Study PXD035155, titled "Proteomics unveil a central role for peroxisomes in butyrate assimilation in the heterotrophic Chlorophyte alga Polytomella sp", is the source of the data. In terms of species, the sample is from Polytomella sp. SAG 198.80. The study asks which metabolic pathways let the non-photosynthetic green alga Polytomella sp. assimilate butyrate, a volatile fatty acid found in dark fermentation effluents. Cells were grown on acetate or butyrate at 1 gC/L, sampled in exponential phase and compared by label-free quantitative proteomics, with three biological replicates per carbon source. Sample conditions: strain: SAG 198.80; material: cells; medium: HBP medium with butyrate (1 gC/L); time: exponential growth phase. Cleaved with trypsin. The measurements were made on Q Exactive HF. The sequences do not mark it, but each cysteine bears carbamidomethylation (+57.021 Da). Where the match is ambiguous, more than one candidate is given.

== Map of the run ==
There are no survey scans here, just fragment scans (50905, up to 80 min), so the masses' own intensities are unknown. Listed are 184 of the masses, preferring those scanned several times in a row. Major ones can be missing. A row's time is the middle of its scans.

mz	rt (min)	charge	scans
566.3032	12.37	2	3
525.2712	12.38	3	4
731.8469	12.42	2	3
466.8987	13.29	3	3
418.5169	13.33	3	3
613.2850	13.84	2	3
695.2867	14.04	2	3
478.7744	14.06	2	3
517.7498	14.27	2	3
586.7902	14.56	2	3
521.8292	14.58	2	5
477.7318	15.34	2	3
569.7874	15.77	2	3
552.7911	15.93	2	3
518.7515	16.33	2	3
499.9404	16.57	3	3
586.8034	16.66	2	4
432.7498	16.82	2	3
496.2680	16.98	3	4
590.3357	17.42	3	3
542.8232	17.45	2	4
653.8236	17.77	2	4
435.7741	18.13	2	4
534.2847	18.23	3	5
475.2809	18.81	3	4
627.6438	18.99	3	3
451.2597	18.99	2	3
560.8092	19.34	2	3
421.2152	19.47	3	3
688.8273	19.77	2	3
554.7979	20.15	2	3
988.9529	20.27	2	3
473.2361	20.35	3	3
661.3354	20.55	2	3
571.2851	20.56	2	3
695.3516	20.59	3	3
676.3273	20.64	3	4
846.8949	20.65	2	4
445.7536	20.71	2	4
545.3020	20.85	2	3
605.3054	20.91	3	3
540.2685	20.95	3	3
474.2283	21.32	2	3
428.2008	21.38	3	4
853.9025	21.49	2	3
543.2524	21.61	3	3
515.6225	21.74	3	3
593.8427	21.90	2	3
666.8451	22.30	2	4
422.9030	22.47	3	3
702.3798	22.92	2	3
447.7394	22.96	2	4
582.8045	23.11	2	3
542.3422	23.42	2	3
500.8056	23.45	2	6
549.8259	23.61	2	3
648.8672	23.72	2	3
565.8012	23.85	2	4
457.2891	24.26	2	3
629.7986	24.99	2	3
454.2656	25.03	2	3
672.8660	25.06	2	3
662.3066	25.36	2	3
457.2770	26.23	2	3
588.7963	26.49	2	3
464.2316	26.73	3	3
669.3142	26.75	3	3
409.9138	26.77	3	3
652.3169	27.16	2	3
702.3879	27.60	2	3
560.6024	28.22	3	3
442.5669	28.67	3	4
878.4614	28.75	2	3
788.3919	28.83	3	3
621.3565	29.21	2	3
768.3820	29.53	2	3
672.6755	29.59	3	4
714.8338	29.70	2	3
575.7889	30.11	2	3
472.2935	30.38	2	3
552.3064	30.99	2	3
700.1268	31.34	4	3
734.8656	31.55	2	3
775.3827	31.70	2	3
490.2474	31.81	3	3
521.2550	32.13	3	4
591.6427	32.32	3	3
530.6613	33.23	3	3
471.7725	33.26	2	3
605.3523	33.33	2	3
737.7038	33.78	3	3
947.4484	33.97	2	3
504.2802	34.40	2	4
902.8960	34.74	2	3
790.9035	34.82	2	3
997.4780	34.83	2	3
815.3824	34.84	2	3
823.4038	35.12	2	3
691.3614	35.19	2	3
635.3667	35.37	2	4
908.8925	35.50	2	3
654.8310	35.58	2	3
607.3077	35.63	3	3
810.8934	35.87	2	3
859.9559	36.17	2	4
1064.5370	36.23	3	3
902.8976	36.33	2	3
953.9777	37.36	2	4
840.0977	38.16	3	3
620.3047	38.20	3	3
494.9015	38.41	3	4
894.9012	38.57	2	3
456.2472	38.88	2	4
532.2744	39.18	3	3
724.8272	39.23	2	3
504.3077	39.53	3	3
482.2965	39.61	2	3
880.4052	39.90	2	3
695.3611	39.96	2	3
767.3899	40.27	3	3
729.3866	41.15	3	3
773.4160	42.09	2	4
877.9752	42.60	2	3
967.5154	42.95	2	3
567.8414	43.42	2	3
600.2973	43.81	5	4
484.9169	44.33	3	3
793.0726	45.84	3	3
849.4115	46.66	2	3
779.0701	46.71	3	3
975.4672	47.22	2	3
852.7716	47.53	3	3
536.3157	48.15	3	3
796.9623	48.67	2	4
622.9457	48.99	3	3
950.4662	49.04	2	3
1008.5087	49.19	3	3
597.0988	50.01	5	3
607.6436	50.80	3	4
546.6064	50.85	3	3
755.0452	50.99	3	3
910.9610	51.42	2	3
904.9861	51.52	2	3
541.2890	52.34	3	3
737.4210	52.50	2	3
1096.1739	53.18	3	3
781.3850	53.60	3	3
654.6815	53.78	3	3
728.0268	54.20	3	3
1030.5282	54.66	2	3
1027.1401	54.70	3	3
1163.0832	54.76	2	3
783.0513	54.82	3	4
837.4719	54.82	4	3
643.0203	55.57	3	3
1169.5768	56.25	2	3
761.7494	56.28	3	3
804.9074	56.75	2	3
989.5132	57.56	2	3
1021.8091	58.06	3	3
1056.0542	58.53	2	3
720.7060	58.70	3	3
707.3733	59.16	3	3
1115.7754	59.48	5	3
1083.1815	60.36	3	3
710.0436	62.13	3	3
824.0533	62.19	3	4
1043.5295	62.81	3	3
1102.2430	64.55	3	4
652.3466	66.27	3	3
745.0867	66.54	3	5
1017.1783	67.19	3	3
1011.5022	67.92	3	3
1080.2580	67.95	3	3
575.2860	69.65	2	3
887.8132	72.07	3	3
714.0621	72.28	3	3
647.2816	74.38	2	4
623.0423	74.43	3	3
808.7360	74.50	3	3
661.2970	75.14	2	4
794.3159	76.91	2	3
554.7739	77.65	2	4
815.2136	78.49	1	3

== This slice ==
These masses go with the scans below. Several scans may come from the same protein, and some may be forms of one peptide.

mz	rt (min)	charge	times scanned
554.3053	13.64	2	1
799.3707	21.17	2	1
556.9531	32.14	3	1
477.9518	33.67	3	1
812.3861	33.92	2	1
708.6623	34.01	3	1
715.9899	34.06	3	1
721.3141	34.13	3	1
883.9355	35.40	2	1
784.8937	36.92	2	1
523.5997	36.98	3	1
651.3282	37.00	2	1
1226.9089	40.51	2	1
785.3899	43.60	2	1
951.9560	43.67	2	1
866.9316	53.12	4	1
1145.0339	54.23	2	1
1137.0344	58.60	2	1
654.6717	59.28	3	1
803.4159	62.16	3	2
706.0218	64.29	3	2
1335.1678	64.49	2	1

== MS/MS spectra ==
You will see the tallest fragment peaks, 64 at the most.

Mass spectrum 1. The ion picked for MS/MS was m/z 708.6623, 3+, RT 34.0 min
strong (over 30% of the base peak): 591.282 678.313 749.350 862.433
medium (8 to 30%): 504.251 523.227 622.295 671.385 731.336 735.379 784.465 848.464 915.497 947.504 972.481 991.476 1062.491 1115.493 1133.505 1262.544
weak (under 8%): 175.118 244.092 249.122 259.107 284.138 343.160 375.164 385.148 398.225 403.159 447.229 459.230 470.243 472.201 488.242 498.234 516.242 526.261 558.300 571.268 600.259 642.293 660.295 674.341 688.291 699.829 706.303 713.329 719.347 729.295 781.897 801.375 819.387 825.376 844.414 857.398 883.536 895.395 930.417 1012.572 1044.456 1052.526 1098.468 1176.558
Top candidate: EFGSIGDIENAEIASSGGQSR
Confidence: very strong
Other contenders: none found
Source protein: RRM domain-containing protein (PPAR00522_LOCUS3053, A0A7S0YB34, Polytomella parva)
Ion assignments:
| m/z | ion |
|---|---|
| 749.350 | y8 |
| 678.313 | y7 |
| 862.433 | y9 |
| 591.282 | b6 |
| 991.476 | y10 |
| 504.251 | y5 |
| 1062.491 | precursor++ |
| 1115.493 | b11-H2O |
| 1262.544 | b12 |
| 1133.505 | b11 |
| 731.336 | y8-H2O |
| 688.291 | b7-H2O |
| 930.417 | b9-H2O |
| 1176.558 | y12 |
| 706.303 | b7 |
| 403.159 | b4-H2O |
| 472.201 | int DIEN |
| 801.375 | b8-H2O |
| 516.242 | b5-H2O |
| 1044.456 | b10-H2O |
| 447.229 | y4 |
| 819.387 | b8 |
| 244.092 | int EN |
| 249.122 | a2 |
| 259.107 | b2-H2O |
| 175.118 | y1 |

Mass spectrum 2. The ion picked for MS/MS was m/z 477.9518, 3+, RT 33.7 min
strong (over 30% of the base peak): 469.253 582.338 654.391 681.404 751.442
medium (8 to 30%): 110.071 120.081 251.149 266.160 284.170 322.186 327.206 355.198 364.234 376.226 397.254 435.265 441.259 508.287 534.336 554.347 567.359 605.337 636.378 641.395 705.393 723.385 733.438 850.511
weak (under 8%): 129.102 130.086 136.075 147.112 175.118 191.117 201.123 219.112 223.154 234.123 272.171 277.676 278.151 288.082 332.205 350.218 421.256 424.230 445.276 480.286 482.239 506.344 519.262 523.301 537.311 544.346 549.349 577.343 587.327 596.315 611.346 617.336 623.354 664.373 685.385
Top candidate: FALHLVPSGILHK
Confidence: very strong
Other contenders: none found
Source protein: Adenylosuccinate synthetase (PPAR00522_LOCUS1097, A0A7S0UPU2, Polytomella parva)
Ion assignments:
| m/z | ion |
|---|---|
| 751.442 | y7 |
| 582.338 | b5 |
| 654.391 | y6 |
| 469.253 | b4 |
| 681.404 | b6 |
| 567.359 | y5 |
| 441.259 | a4 |
| 251.149 | int LH |
| 733.438 | y7-H2O |
| 605.337 | int PSGILH |
| 284.170 | y2 |
| 120.081 | F immonium |
| 376.226 | y7++ |
| 397.254 | y3 |
| 322.186 | int ALH |
| 364.234 | int LHL |
| 636.378 | y6-H2O |
| 266.160 | y2-H2O |
| 850.511 | y8 |
| 110.071 | H immonium |
| 355.198 | int PSGI |
| 332.205 | b6-H2O++ |
| 223.154 | int LH-CO |
| 421.256 | int GILH |
| 191.117 | a2 |
| 147.112 | y1 |
| 129.102 | y1-H2O |
| 350.218 | int HLV |
| 219.112 | b2 |
| 130.086 | y1-NH3 |

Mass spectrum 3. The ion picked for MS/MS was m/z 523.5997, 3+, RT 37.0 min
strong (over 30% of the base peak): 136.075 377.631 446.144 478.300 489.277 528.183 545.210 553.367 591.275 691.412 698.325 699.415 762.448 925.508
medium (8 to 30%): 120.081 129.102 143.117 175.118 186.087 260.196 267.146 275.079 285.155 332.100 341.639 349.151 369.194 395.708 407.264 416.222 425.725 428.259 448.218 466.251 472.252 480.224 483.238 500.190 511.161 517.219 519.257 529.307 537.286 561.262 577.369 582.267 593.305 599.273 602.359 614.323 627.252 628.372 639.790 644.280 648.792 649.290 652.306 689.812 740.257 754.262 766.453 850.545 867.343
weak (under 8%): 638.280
Top candidate: NCGNVVYANVAFLK
Confidence: very strong
Other contenders: none found
Source protein: RRM domain-containing protein (PPAR00522_LOCUS3053, A0A7S0YB34, Polytomella parva)
Ion assignments:
| m/z | ion |
|---|---|
| 545.210 | b5 |
| 925.508 | y8 |
| 762.448 | y7 |
| 446.144 | b4 |
| 691.412 | y6 |
| 478.300 | y4 |
| 136.075 | Y immonium |
| 528.183 | b5-NH3 |
| 120.081 | F immonium |
| 644.280 | b6 |
| 627.252 | b6-NH3 |
| 407.264 | y3 |
| 517.219 | a5 |
| 275.079 | b2 |
| 448.218 | int VYAN |
| 260.196 | y2 |
| 577.369 | y5 |
| 285.155 | int ANV |
| 332.100 | b3 |
| 129.102 | y1-H2O |
| 186.087 | int AN |
| 349.151 | int YAN |

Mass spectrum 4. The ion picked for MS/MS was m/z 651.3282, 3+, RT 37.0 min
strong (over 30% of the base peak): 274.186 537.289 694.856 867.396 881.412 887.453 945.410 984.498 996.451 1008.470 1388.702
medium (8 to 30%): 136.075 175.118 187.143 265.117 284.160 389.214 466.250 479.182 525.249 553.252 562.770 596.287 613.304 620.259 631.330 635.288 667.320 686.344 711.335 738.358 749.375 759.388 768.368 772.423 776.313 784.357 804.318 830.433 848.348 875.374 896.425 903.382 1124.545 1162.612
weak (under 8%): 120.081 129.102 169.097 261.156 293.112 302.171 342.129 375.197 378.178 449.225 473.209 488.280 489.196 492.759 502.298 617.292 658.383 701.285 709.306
Top candidate: STLLFYTKEEAAAFCAK isolated at M+2
Confidence: very strong
Other contenders: none found
Source protein: NADH dehydrogenase [ubiquinone] iron-sulfur protein 4, mitochondrial (PPAR00522_LOCUS16427, A0A7S0VGQ2, Polytomella parva)
Ion assignments:
| m/z | ion |
|---|---|
| 996.451 | y9 |
| 867.396 | y8 |
| 1124.545 | y10 |
| 667.320 | y6 |
| 738.358 | y7 |
| 525.249 | y4 |
| 768.368 | y13++ |
| 596.287 | y5 |
| 284.160 | b3-H2O |
| 613.304 | y11++ |
| 136.075 | Y immonium |
| 562.770 | y10++ |
| 120.081 | F immonium |
| 378.178 | y3 |
| 129.102 | y1-H2O |
| 302.171 | b3 |

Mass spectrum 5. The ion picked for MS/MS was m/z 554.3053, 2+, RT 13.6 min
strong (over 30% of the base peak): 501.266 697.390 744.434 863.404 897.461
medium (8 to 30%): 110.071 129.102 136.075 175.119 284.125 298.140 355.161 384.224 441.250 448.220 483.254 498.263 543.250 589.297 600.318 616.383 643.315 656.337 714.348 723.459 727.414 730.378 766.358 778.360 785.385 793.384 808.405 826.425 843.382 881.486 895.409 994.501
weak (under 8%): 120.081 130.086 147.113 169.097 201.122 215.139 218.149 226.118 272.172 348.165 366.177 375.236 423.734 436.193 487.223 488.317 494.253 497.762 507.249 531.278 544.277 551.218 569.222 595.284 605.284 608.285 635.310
Top candidate: LPAEPVPGEAK
Confidence: very strong
Other contenders: none found
Source protein: UBX domain-containing protein (PPAR00522_LOCUS1257, A0A7S0UN96, Polytomella parva)
Ion assignments:
| m/z | ion |
|---|---|
| 501.266 | y5 |
| 697.390 | y7 |
| 897.461 | y9 |
| 826.425 | y8 |
| 808.405 | y8-H2O |
| 994.501 | y10 |
| 298.140 | int PAE |
| 129.102 | y1-H2O |
| 284.125 | int PGE |
| 355.161 | int PGEA |
| 483.254 | y5-H2O |
| 218.149 | y2 |
| 147.113 | y1 |
| 497.762 | y10++ |
| 130.086 | y1-NH3 |
| 201.122 | y2-NH3 |

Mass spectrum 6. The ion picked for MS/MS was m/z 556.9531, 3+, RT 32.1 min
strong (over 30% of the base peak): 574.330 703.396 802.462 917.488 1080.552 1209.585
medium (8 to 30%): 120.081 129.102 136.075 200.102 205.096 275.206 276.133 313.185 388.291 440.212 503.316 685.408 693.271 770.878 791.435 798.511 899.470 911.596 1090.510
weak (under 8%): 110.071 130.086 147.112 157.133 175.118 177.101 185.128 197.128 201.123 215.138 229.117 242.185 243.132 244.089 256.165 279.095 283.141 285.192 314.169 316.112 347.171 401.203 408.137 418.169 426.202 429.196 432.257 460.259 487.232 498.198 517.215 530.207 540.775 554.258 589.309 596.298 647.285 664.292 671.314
Top candidate: FGAALEYDVEADIKK
Confidence: very strong
Other contenders: none found
Source protein: Adenylosuccinate synthetase (PPAR00522_LOCUS1097, A0A7S0UPU2, Polytomella parva)
Ion assignments:
| m/z | ion |
|---|---|
| 1080.552 | y9 |
| 1209.585 | y10 |
| 703.396 | y6 |
| 917.488 | y8 |
| 802.462 | y7 |
| 120.081 | F immonium |
| 136.075 | Y immonium |
| 129.102 | y1-H2O |
| 205.096 | b2 |
| 388.291 | y3 |
| 899.470 | y8-H2O |
| 200.102 | int GAA |
| 275.206 | y2 |
| 276.133 | b3 |
| 503.316 | y4 |
| 313.185 | int GAAL |
| 432.257 | a5 |
| 243.132 | int LE |
| 347.171 | b4 |
| 596.298 | y10-H2O++ |
| 316.112 | int EAD |
| 215.138 | int LE-CO |
| 201.123 | int VE-CO |
| 177.101 | a2 |
| 147.112 | y1 |
| 256.165 | int AAL |
| 279.095 | int YD |
| 429.196 | int EADI |
| 157.133 | int AL-CO |
| 185.128 | int AL |
| 314.169 | int ALE |
| 242.185 | int IK |
| 229.117 | int VE |
| 460.259 | b5 |
| 408.137 | int EYD |
| 540.775 | y9++ |
| 130.086 | y1-NH3 |

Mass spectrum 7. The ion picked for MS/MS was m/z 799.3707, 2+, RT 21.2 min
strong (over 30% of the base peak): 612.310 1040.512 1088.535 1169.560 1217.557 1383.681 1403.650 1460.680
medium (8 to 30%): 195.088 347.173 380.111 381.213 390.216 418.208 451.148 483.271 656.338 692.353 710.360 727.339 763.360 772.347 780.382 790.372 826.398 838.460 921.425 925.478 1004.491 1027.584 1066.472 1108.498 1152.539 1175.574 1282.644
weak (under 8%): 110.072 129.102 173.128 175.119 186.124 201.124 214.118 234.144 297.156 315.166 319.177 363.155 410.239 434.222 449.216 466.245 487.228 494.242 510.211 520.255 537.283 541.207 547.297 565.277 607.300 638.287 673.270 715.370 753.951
Top candidate: HGWEYVVDEPNPR
Confidence: very strong
Other contenders: none found
Source protein: NADH dehydrogenase [ubiquinone] iron-sulfur protein 4, mitochondrial (PPAR00522_LOCUS16427, A0A7S0VGQ2, Polytomella parva)
Ion assignments:
| m/z | ion |
|---|---|
| 1460.680 | y12 |
| 1403.650 | y11 |
| 1088.535 | y9 |
| 1217.557 | y10 |
| 612.310 | y5 |
| 790.372 | precursor-H2O++ |
| 826.398 | y7 |
| 483.271 | y4 |
| 925.478 | y8 |
| 727.339 | y6 |
| 772.347 | b6 |
| 195.088 | b2 |
| 673.270 | b5 |
| 510.211 | b4 |
| 363.155 | b3-H2O |
| 110.072 | H immonium |
| 466.245 | y4-NH3 |
| 175.119 | y1 |

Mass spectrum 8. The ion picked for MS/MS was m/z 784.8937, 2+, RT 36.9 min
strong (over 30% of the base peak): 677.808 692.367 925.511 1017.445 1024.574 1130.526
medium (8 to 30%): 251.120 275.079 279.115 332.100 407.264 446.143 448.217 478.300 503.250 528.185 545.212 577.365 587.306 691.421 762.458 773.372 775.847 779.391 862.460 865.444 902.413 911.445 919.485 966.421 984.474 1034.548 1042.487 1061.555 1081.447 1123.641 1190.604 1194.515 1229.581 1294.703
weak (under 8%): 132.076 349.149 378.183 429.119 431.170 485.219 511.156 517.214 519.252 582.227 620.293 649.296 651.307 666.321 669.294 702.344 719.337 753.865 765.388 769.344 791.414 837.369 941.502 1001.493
Same neutral mass as scan 3, in a different charge state and at about the same time. Recurring here: scan 3's b2, b3, b4, b5, y3, y4, y5 and y8.
Top candidate: NCGNVVYANVAFLK
Confidence: very strong
Other contenders: none found
Source protein: RRM domain-containing protein (PPAR00522_LOCUS3053, A0A7S0YB34, Polytomella parva)
Ion assignments:
| m/z | ion |
|---|---|
| 925.511 | y8 |
| 1024.574 | y9 |
| 1123.641 | y10 |
| 1294.703 | y12 |
| 478.300 | y4 |
| 545.212 | b5 |
| 446.143 | b4 |
| 275.079 | b2 |
| 407.264 | y3 |
| 332.100 | b3 |
| 448.217 | int VYAN |
| 577.365 | y5 |
| 528.185 | b5-NH3 |
| 429.119 | b4-NH3 |
| 349.149 | int YAN |
| 517.214 | a5 |
| 431.170 | int CGNV |

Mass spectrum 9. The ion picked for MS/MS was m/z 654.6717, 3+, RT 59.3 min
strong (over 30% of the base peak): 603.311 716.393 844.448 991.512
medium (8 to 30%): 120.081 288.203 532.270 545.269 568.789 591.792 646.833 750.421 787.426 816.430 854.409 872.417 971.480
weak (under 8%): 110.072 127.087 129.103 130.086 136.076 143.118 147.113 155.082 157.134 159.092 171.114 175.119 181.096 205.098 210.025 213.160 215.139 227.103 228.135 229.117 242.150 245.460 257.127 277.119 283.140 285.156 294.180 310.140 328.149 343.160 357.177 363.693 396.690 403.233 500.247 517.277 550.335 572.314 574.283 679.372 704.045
Top candidate: VGAGPYPTEVFGALAEDLR
Confidence: very strong
Other contenders: none found
Source protein: Adenylosuccinate synthetase (PPAR00522_LOCUS1097, A0A7S0UPU2, Polytomella parva)
Ion assignments:
| m/z | ion |
|---|---|
| 844.448 | y8 |
| 991.512 | y9 |
| 603.311 | y5 |
| 716.393 | y6 |
| 288.203 | y2 |
| 971.480 | b10 |
| 532.270 | y4 |
| 872.417 | b9 |
| 787.426 | y7 |
| 854.409 | b9-H2O |
| 120.081 | F immonium |
| 545.269 | b6 |
| 574.283 | int PTEVF |
| 403.233 | y3 |
| 517.277 | a6 |
| 175.119 | y1 |
| 328.149 | int PTE |
| 136.076 | Y immonium |
| 285.156 | b4 |
| 283.140 | int GAGP |
| 242.150 | int GAL |
| 228.135 | b3 |
| 129.103 | a2 |
| 205.098 | int FG |
| 310.140 | int PTE-H2O |
| 155.082 | int GP |
| 229.117 | int EV |
| 127.087 | int GP-CO |

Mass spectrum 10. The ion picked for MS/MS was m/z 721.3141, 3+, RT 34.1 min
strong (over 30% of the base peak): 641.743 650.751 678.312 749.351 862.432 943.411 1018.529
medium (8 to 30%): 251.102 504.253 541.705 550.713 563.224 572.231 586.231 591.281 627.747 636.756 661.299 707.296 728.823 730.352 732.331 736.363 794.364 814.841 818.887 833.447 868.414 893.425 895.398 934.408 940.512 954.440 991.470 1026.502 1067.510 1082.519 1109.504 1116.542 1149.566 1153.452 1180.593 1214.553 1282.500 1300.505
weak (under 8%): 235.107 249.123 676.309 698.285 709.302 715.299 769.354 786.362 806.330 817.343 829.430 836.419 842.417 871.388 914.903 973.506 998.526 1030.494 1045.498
Compared with scan 1, this peptide measures about 37.96 Da heavier. Shared peaks include that scan's b6, y5, y7, y8, y9 and y10. Shifted by that mass: that scan's b12 to 1300.505.
Top candidate: EFGSIGDIENAEIASSGGQSR with a calcium ion in place of two protons (+37.947 Da) (unlocalised)
Confidence: strong
Other contenders: none found
Source protein: RRM domain-containing protein (PPAR00522_LOCUS3053, A0A7S0YB34, Polytomella parva)
Ion assignments:
| m/z | ion |
|---|---|
| 749.351 | y8 |
| 678.312 | y7 |
| 862.432 | y9 |
| 943.411 | y19++ |
| 591.281 | b6 |
| 1282.500 | b12-H2O |
| 814.841 | y16++ |
| 1300.505 | b12 |
| 991.470 | y10 |
| 504.253 | y5 |
| 732.331 | y8-NH3 |
| 661.299 | y7-NH3 |
| 1153.452 | b11-H2O |
| 934.408 | y19-H2O++ |
| 715.299 | precursor-H2O+++ |
| 806.330 | y16-NH3++ |
| 871.388 | y17++ |
| 249.123 | a2 |
| 1045.498 | y11-NH3 |
| 914.903 | y18++ |

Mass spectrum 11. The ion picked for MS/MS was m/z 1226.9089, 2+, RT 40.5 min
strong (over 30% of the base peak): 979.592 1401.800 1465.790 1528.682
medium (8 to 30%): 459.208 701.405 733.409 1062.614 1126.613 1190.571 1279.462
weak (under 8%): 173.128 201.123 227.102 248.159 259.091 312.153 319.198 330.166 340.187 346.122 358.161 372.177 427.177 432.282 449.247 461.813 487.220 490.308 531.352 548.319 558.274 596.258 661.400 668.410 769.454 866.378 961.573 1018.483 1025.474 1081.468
Top candidate: not identified

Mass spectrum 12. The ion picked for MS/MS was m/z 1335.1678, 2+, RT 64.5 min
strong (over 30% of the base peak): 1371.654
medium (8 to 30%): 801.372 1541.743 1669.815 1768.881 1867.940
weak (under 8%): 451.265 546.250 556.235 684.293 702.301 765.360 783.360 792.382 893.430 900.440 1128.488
Top candidate: N[Deamidated]GGSSGLQVVVQGIPFSFTPEDLYR isolated at M+1
Confidence: strong
Other contenders: none found
Source protein: RRM domain-containing protein (PPAR00522_LOCUS3053, A0A7S0YB34, Polytomella parva)
Ion assignments:
| m/z | ion |
|---|---|
| 1371.654 | y11 |
| 1541.743 | y13 |
| 1867.940 | y16 |
| 1669.815 | y14 |
| 1768.881 | y15 |
| 801.372 | b9 |
| 792.382 | y6 |
| 702.301 | b8 |
| 451.265 | y3 |
| 893.430 | y7 |
| 900.440 | b10 |
| 783.360 | b9-H2O |
| 684.293 | b8-H2O |
| 556.235 | b7-H2O |

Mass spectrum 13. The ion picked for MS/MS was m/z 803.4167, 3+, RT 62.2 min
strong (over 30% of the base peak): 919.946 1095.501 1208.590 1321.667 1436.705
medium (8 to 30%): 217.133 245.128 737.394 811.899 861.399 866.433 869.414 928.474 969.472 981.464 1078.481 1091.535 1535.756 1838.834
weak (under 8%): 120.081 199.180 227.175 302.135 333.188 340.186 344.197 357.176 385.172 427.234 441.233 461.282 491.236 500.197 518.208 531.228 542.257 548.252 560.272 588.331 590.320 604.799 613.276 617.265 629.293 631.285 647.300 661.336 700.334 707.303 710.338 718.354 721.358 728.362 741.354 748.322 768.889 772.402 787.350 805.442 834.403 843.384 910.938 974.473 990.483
Top candidate: LLPFVTDSVDLINDEFEKGTR
Confidence: very strong
Other contenders: none found
Source protein: Adenylosuccinate synthetase (PPAR00522_LOCUS1097, A0A7S0UPU2, Polytomella parva)
Ion assignments:
| m/z | ion |
|---|---|
| 1095.501 | y9 |
| 1208.590 | y10 |
| 1436.705 | y12 |
| 1321.667 | y11 |
| 919.946 | y16++ |
| 866.433 | y7 |
| 981.464 | y8 |
| 1078.481 | y9-NH3 |
| 969.472 | y17++ |
| 1535.756 | y13 |
| 737.394 | y6 |
| 245.128 | int PF |
| 1091.535 | y19++ |
| 217.133 | int PF-CO |
| 869.414 | y15++ |
| 811.899 | y14++ |
| 461.282 | y4 |
| 661.336 | y11++ |
| 344.197 | int PFV |
| 199.180 | a2 |
| 590.320 | y5 |
| 333.188 | y3 |
| 560.272 | int PFVTD |
| 548.252 | y9++ |
| 910.938 | y16-H2O++ |
| 710.338 | y12-NH3++ |
| 604.799 | y10++ |
| 120.081 | F immonium |
| 227.175 | b2 |
| 647.300 | int PFVTDS |
| 491.236 | y8++ |
| 302.135 | int DSV |

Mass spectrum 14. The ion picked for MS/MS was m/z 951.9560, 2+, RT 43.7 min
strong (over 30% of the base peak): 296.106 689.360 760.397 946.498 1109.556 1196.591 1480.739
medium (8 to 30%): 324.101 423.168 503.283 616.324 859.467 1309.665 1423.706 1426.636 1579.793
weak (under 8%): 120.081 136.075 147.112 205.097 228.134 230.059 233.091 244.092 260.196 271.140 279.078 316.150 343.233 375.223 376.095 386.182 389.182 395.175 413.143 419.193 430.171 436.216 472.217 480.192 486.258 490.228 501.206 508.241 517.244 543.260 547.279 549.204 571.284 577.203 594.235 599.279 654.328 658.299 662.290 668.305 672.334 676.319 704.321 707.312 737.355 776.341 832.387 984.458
Top candidate: CYVGNLSYSVAWQDLK
Confidence: very strong
Other contenders: none found
Source protein: RRM domain-containing protein (PPAR00522_LOCUS3053, A0A7S0YB34, Polytomella parva)
Ion assignments:
| m/z | ion |
|---|---|
| 1196.591 | y10 |
| 1480.739 | y13 |
| 760.397 | y6 |
| 946.498 | y8 |
| 296.106 | a2 |
| 689.360 | y5 |
| 1109.556 | y9 |
| 324.101 | b2 |
| 1309.665 | y11 |
| 1423.706 | y12 |
| 859.467 | y7 |
| 423.168 | b3 |
| 503.283 | y4 |
| 486.258 | y4-NH3 |
| 375.223 | y3 |
| 430.171 | int WQD |
| 501.206 | int AWQD |
| 577.203 | b5-NH3 |
| 776.341 | b7-H2O |
| 260.196 | y2 |
| 395.175 | a3 |
| 480.192 | b4 |
| 707.312 | b6 |
| 672.334 | y5-NH3 |
| 594.235 | b5 |
| 271.140 | int VGN |
| 136.075 | Y immonium |
| 228.134 | int NL |
| 147.112 | y1 |
| 386.182 | int AWQ |
| 244.092 | int QD |

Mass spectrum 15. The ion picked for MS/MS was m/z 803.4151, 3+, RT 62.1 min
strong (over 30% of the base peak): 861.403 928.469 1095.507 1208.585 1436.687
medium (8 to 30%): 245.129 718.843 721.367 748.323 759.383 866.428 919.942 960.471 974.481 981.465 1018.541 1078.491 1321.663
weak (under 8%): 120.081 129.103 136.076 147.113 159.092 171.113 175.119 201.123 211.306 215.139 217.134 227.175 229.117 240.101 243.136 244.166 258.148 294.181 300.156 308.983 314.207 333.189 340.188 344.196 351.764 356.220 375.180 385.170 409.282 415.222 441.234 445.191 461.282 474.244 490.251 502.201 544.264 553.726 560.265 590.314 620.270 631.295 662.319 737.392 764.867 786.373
Same precursor as scan 13 and at about the same time. The peaks in common include that scan's y6, y7, y8, y9, y10, y11, y12 and y16++.
Top candidate: LLPFVTDSVDLINDEFEKGTR
Confidence: very strong
Other contenders: none found
Source protein: Adenylosuccinate synthetase (PPAR00522_LOCUS1097, A0A7S0UPU2, Polytomella parva)
Ion assignments:
| m/z | ion |
|---|---|
| 1095.507 | y9 |
| 1436.687 | y12 |
| 1208.585 | y10 |
| 919.942 | y16++ |
| 1321.663 | y11 |
| 866.428 | y7 |
| 1078.491 | y9-NH3 |
| 981.465 | y8 |
| 245.129 | int PF |
| 718.843 | y12++ |
| 759.383 | y13-H2O++ |
| 960.471 | y17-H2O++ |
| 737.392 | y6 |
| 217.134 | int PF-CO |
| 590.314 | y5 |
| 461.282 | y4 |
| 120.081 | F immonium |
| 344.196 | int PFV |
| 333.189 | y3 |
| 227.175 | b2 |
| 201.123 | int VT |
| 175.119 | y1 |
| 229.117 | int DL |

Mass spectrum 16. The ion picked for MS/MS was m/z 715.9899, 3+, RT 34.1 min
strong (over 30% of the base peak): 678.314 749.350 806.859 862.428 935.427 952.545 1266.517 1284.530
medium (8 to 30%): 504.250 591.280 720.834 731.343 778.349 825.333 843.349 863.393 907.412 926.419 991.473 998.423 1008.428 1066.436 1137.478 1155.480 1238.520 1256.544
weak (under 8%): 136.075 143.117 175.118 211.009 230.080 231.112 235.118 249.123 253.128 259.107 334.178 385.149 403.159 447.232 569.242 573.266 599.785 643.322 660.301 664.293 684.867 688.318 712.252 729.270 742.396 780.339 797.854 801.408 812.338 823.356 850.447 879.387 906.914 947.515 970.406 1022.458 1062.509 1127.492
Relative to scan 1, the neutral mass is about 21.98 Da heavier. Shared peaks include that scan's b6, y1, y4, y5, y7, y8, y9 and y10. Shifted by that mass: scan 1's b11 to 1155.480, b12 to 1284.530.
Top candidate: EFGSIGDIENAEIASSGGQSR plus a sodium ion in place of a proton (+21.982 Da), site not determined
Confidence: strong
Other contenders: none found
Source protein: RRM domain-containing protein (PPAR00522_LOCUS3053, A0A7S0YB34, Polytomella parva)
Ion assignments:
| m/z | ion |
|---|---|
| 749.350 | y8 |
| 935.427 | y19++ |
| 806.859 | y16++ |
| 678.314 | y7 |
| 1284.530 | b12 |
| 1266.517 | b12-H2O |
| 862.428 | y9 |
| 591.280 | b6 |
| 720.834 | y14++ |
| 1066.436 | b10-H2O |
| 1137.478 | b11-H2O |
| 863.393 | y17++ |
| 504.250 | y5 |
| 991.473 | y10 |
| 1155.480 | b11 |
| 926.419 | y19-H2O++ |
| 778.349 | y15++ |
| 907.412 | y18++ isotope |
| 731.343 | y8-H2O |
| 970.406 | b9 |
| 249.123 | a2 |
| 906.914 | y18++ |
| 1062.509 | y11 |
| 1127.492 | a11 |
| 797.854 | y16-H2O++ |
| 660.301 | y7-H2O |
| 403.159 | b4-H2O |
| 447.232 | y4 |
| 259.107 | b2-H2O |
| 664.293 | y13++ |
| 175.118 | y1 |
| 573.266 | b6-H2O |

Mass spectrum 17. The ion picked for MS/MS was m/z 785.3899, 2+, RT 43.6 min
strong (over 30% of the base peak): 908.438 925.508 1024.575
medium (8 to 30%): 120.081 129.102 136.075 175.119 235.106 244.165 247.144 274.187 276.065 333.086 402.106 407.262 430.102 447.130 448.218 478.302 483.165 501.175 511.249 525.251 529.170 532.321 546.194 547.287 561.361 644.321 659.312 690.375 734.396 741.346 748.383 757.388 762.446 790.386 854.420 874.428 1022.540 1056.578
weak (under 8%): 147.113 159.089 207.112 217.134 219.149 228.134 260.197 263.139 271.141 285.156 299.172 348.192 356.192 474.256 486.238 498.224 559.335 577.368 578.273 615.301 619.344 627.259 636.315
Compared with scan 3, the neutral mass is about 0.99 Da heavier. Shared peaks include that scan's y2, y3, y4, y5, y7 and y8. Shifted by that mass: that scan's b2 to 276.065, b3 to 333.086, b4 to 447.130, b5 to 546.194.
Top candidate: N[Deamidated]CGNVVYANVAFLK
Confidence: very strong
Other contenders: none found
Source protein: RRM domain-containing protein (PPAR00522_LOCUS3053, A0A7S0YB34, Polytomella parva)
Ion assignments:
| m/z | ion |
|---|---|
| 1024.575 | y9 |
| 925.508 | y8 |
| 762.446 | y7 |
| 478.302 | y4 |
| 407.262 | y3 |
| 120.081 | F immonium |
| 136.075 | Y immonium |
| 529.170 | b5-NH3 |
| 546.194 | b5 |
| 430.102 | b4-NH3 |
| 448.218 | int VYAN |
| 235.106 | int YA |
| 129.102 | y1-H2O |
| 447.130 | b4 |
| 276.065 | b2 |
| 333.086 | b3 |
| 577.368 | y5 |
| 207.112 | int YA-CO |
| 619.344 | y11++ |
| 147.113 | y1 |
| 627.259 | b6-H2O |
| 356.192 | int ANVA |
| 285.156 | int ANV |
| 260.197 | y2 |
| 263.139 | int VY |
| 271.141 | int GNV |

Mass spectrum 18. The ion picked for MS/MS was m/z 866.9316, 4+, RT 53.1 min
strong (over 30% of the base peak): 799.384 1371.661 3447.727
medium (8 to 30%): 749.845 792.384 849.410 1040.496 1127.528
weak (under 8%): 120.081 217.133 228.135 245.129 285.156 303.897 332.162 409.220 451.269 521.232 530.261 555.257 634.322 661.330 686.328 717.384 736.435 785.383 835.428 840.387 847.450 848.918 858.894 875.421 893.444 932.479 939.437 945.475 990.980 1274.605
Top candidate: TSTHQNKN[Deamidated]GGSSGLQVVVQGIPFSFTPEDLYR
Confidence: moderate
Other contenders: TSTHQN[Deamidated]KNGGSSGLQVVVQGIPFSFTPEDLYR - very weak
The fragments leave the site open.
Source protein: RRM domain-containing protein (PPAR00522_LOCUS3053, A0A7S0YB34, Polytomella parva)
Ion assignments (top candidate):
| m/z | ion |
|---|---|
| 1371.661 | y11 |
| 799.384 | b16++ |
| 1127.528 | y9 |
| 749.845 | b15++ |
| 792.384 | y6 |
| 1040.496 | y8 |
| 893.444 | y7 |
| 686.328 | y11++ |
| 848.918 | b17++ |
| 1274.605 | y10 |
| 990.980 | b20++ |
| 875.421 | y7-H2O |
| 835.428 | y14++ |
| 840.387 | b17-NH3++ |
| 555.257 | b5 |
| 451.269 | y3 |
| 217.133 | int PF-CO |
| 245.129 | int PF |
| 120.081 | F immonium |
| 285.156 | int VQG |
| 332.162 | int PFS |
| 228.135 | int QV |

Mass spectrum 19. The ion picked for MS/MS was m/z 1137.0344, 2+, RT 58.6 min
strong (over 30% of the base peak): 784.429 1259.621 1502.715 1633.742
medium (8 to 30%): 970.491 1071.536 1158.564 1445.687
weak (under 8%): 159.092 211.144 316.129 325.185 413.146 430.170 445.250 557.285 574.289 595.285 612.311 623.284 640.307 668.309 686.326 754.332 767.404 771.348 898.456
Top candidate: WENPLMGWTSTADPLENVGR
Confidence: very strong
Other contenders: none found
Source protein: NADH dehydrogenase [ubiquinone] iron-sulfur protein 4, mitochondrial (PPAR00522_LOCUS16427, A0A7S0VGQ2, Polytomella parva)
Ion assignments:
| m/z | ion |
|---|---|
| 784.429 | y7 |
| 1502.715 | y14 |
| 1259.621 | y12 |
| 1633.742 | y15 |
| 1158.564 | y11 |
| 1445.687 | y13 |
| 970.491 | y9 |
| 1071.536 | y10 |
| 430.170 | b3 |
| 445.250 | y4 |
| 767.404 | y7-NH3 |
| 623.284 | b5-NH3 |
| 640.307 | b5 |
| 771.348 | b6 |
| 325.185 | int NPL |
| 574.289 | y5 |
| 612.311 | a5 |
| 316.129 | b2 |
| 413.146 | b3-NH3 |
| 686.326 | int PLMGWT |
| 159.092 | W immonium |
| 211.144 | int PL |

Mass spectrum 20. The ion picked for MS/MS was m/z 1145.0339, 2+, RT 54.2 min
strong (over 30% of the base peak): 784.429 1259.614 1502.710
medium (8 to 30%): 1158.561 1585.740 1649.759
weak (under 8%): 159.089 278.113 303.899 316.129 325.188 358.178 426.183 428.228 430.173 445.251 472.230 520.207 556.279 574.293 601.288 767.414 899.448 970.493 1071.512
Relative to scan 19, the neutral mass is about 16.00 Da heavier. The peaks in common include that scan's b3, y4, y5, y7, y9, y11, y12 and y14. Moved by the same mass: scan 19's y15 to 1649.759.
Top candidate: WENPLM[Oxidation]GWTSTADPLENVGR
Confidence: very strong
Other contenders: none found
Source protein: NADH dehydrogenase [ubiquinone] iron-sulfur protein 4, mitochondrial (PPAR00522_LOCUS16427, A0A7S0VGQ2, Polytomella parva)
Ion assignments:
| m/z | ion |
|---|---|
| 784.429 | y7 |
| 1502.710 | y14 |
| 1259.614 | y12 |
| 1649.759 | y15 |
| 1158.561 | y11 |
| 899.448 | y8 |
| 970.493 | y9 |
| 445.251 | y4 |
| 430.173 | b3 |
| 574.293 | y5 |
| 767.414 | y7-NH3 |
| 316.129 | b2 |
| 358.178 | int PLM[Oxidation] |
| 428.228 | y4-NH3 |
| 556.279 | y5-H2O |
| 325.188 | int NPL |
| 159.089 | W immonium |

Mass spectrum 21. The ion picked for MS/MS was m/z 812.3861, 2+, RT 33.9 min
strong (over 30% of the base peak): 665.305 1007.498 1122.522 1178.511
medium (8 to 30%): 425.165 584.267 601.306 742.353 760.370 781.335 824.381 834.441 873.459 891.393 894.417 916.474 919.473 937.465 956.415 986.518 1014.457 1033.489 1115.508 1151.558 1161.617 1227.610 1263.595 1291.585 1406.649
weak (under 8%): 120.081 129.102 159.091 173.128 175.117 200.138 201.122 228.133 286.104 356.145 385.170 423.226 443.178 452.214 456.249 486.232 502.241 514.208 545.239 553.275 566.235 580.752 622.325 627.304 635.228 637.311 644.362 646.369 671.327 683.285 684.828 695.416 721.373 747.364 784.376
Top candidate: VTDSVDLINDEFEK
Confidence: strong
Other contenders: none found
Source protein: Adenylosuccinate synthetase (PPAR00522_LOCUS1097, A0A7S0UPU2, Polytomella parva)
Ion assignments:
| m/z | ion |
|---|---|
| 1122.522 | y9 |
| 1007.498 | y8 |
| 781.335 | y6 |
| 894.417 | y7 |
| 1291.585 | y11-NH3 |
| 385.170 | b4-H2O |
| 502.241 | b5 |
| 129.102 | y1-H2O |
| 120.081 | F immonium |
| 423.226 | y3 |
| 201.122 | b2 |
| 173.128 | a2 |

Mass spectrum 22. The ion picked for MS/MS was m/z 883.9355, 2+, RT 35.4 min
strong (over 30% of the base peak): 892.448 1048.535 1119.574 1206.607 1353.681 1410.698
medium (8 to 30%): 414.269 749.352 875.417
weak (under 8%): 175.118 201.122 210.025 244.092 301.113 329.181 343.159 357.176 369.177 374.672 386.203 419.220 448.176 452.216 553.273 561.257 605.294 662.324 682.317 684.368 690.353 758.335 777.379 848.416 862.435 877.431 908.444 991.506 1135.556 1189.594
Top candidate: AGDIGFSAGVPLETYNR
Confidence: very strong
Other contenders: none found
Source protein: NADH dehydrogenase [ubiquinone] iron-sulfur protein 4, mitochondrial (PPAR00522_LOCUS16427, A0A7S0VGQ2, Polytomella parva)
Ion assignments:
| m/z | ion |
|---|---|
| 892.448 | y7 |
| 1206.607 | y11 |
| 1410.698 | y13 |
| 1048.535 | y9 |
| 1119.574 | y10 |
| 1353.681 | y12 |
| 875.417 | b10 |
| 553.273 | y4 |
| 777.379 | y6-H2O |
| 682.317 | y5 |
| 991.506 | y8 |
| 244.092 | b3 |
| 1189.594 | y11-NH3 |
| 357.176 | b4 |
| 329.181 | a4 |
| 848.416 | y16++ |
| 758.335 | b9-H2O |
| 561.257 | b6 |
| 175.118 | y1 |
| 452.216 | y3 |
| 343.159 | int GDIG |

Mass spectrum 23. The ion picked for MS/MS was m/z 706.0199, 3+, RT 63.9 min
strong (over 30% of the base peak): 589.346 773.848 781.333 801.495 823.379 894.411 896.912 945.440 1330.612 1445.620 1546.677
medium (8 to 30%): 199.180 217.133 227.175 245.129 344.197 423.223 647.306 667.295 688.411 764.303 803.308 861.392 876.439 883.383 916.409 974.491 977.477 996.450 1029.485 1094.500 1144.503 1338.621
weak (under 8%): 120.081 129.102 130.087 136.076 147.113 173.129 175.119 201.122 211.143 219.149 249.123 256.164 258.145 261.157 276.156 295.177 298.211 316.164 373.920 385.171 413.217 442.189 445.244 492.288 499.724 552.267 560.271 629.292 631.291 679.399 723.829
Relative to scan 15, the neutral mass is about 292.19 Da lighter. Shared peaks include that scan's b2. Moved by the same mass, divided by the ion's charge: that scan's y12 to 1144.503 (y9 here), y16++ to 773.848 (y13++ here).
Top candidate: LLPFVTDSVDLINDEFEK and a sodium ion in place of a proton (+21.982 Da), position not fixed by the fragments
Confidence: strong
Other contenders: none found
Source protein: Adenylosuccinate synthetase (PPAR00522_LOCUS1097, A0A7S0UPU2, Polytomella parva)
Ion assignments:
| m/z | ion |
|---|---|
| 823.379 | y14++ |
| 896.912 | y15++ |
| 1445.620 | y12 |
| 1546.677 | y13 |
| 945.440 | y16++ |
| 773.848 | y13++ |
| 781.333 | y6 |
| 894.411 | y7 |
| 1330.612 | y11 |
| 1144.503 | y9 |
| 217.133 | int PF-CO |
| 245.129 | int PF |
| 199.180 | a2 |
| 423.223 | y3 |
| 647.306 | int PFVTDS |
| 344.197 | int PFV |
| 764.303 | y6-NH3 |
| 227.175 | b2 |
| 667.295 | y5 |
| 552.267 | y4 |
| 120.081 | F immonium |
| 560.271 | int PFVTD |
| 258.145 | y2-H2O |
| 445.244 | int PFVT |
| 147.113 | y1 |
| 276.156 | y2 |
| 201.122 | int VT |
| 129.102 | y1-H2O |
| 130.087 | y1-NH3 |
| 211.143 | int LP |
| 173.129 | int VT-CO |

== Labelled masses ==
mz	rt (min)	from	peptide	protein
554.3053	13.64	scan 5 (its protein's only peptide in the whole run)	LPAEPVPGEAK	UBX domain-containing protein (A0A7S0UN96) (rests on one peptide)
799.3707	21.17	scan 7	HGWEYVVDEPNPR	NADH dehydrogenase [ubiquinone] iron-sulfur protein 4, mitochondrial (A0A7S0VGQ2)
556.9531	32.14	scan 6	FGAALEYDVEADIKK	Adenylosuccinate synthetase (A0A7S0UPU2)
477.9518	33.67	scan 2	FALHLVPSGILHK	Adenylosuccinate synthetase (A0A7S0UPU2)
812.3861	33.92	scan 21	VTDSVDLINDEFEK	Adenylosuccinate synthetase (A0A7S0UPU2)
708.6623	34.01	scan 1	EFGSIGDIENAEIASSGGQSR	RRM domain-containing protein (A0A7S0YB34)
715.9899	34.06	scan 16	EFGSIGDIENAEIASSGGQSR plus a sodium ion in place of a proton (+21.982 Da), site not determined	RRM domain-containing protein (A0A7S0YB34)
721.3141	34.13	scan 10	EFGSIGDIENAEIASSGGQSR with a calcium ion in place of two protons (+37.947 Da) (unlocalised)	RRM domain-containing protein (A0A7S0YB34)
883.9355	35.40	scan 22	AGDIGFSAGVPLETYNR	NADH dehydrogenase [ubiquinone] iron-sulfur protein 4, mitochondrial (A0A7S0VGQ2)
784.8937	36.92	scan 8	NCGNVVYANVAFLK	RRM domain-containing protein (A0A7S0YB34)
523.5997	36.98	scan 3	NCGNVVYANVAFLK	RRM domain-containing protein (A0A7S0YB34)
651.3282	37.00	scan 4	STLLFYTKEEAAAFCAK isolated at M+2	NADH dehydrogenase [ubiquinone] iron-sulfur protein 4, mitochondrial (A0A7S0VGQ2)
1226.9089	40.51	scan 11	no label	-
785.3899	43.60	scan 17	N[Deamidated]CGNVVYANVAFLK	RRM domain-containing protein (A0A7S0YB34)
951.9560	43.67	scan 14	CYVGNLSYSVAWQDLK	RRM domain-containing protein (A0A7S0YB34)
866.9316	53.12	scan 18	TSTHQNKN[Deamidated]GGSSGLQVVVQGIPFSFTPEDLYR (site uncertain)	RRM domain-containing protein (A0A7S0YB34)
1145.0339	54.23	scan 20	WENPLM[Oxidation]GWTSTADPLENVGR	NADH dehydrogenase [ubiquinone] iron-sulfur protein 4, mitochondrial (A0A7S0VGQ2)
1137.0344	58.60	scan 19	WENPLMGWTSTADPLENVGR	NADH dehydrogenase [ubiquinone] iron-sulfur protein 4, mitochondrial (A0A7S0VGQ2)
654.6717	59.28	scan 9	VGAGPYPTEVFGALAEDLR	Adenylosuccinate synthetase (A0A7S0UPU2)
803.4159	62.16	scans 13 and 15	LLPFVTDSVDLINDEFEKGTR	Adenylosuccinate synthetase (A0A7S0UPU2)
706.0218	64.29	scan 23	LLPFVTDSVDLINDEFEK, carrying a sodium ion in place of a proton (+21.982 Da) at an undetermined site	Adenylosuccinate synthetase (A0A7S0UPU2)
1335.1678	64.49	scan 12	N[Deamidated]GGSSGLQVVVQGIPFSFTPEDLYR isolated at M+1	RRM domain-containing protein (A0A7S0YB34)

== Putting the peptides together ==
- Scans 1, 3, 8, 10, 12, 14, 16, 17 and 18: 5 peptides of RRM domain-containing protein (PPAR00522_LOCUS3053, A0A7S0YB34, Polytomella parva). These scans cover residues 13-28, 33-46 and 96-148 of its 186 residues.
- Scans 2, 6, 9, 13, 15, 21 and 23: 6 peptides of Adenylosuccinate synthetase (PPAR00522_LOCUS1097, A0A7S0UPU2, Polytomella parva). These scans cover residues 99-111, 223-237, 245-265 and 321-339 of its 345 residues.
- Scans 4, 7, 19, 20 and 22: 4 peptides of NADH dehydrogenase [ubiquinone] iron-sulfur protein 4, mitochondrial (PPAR00522_LOCUS16427, A0A7S0VGQ2, Polytomella parva). These scans cover residues 48-64 and 103-152 of its 185 residues.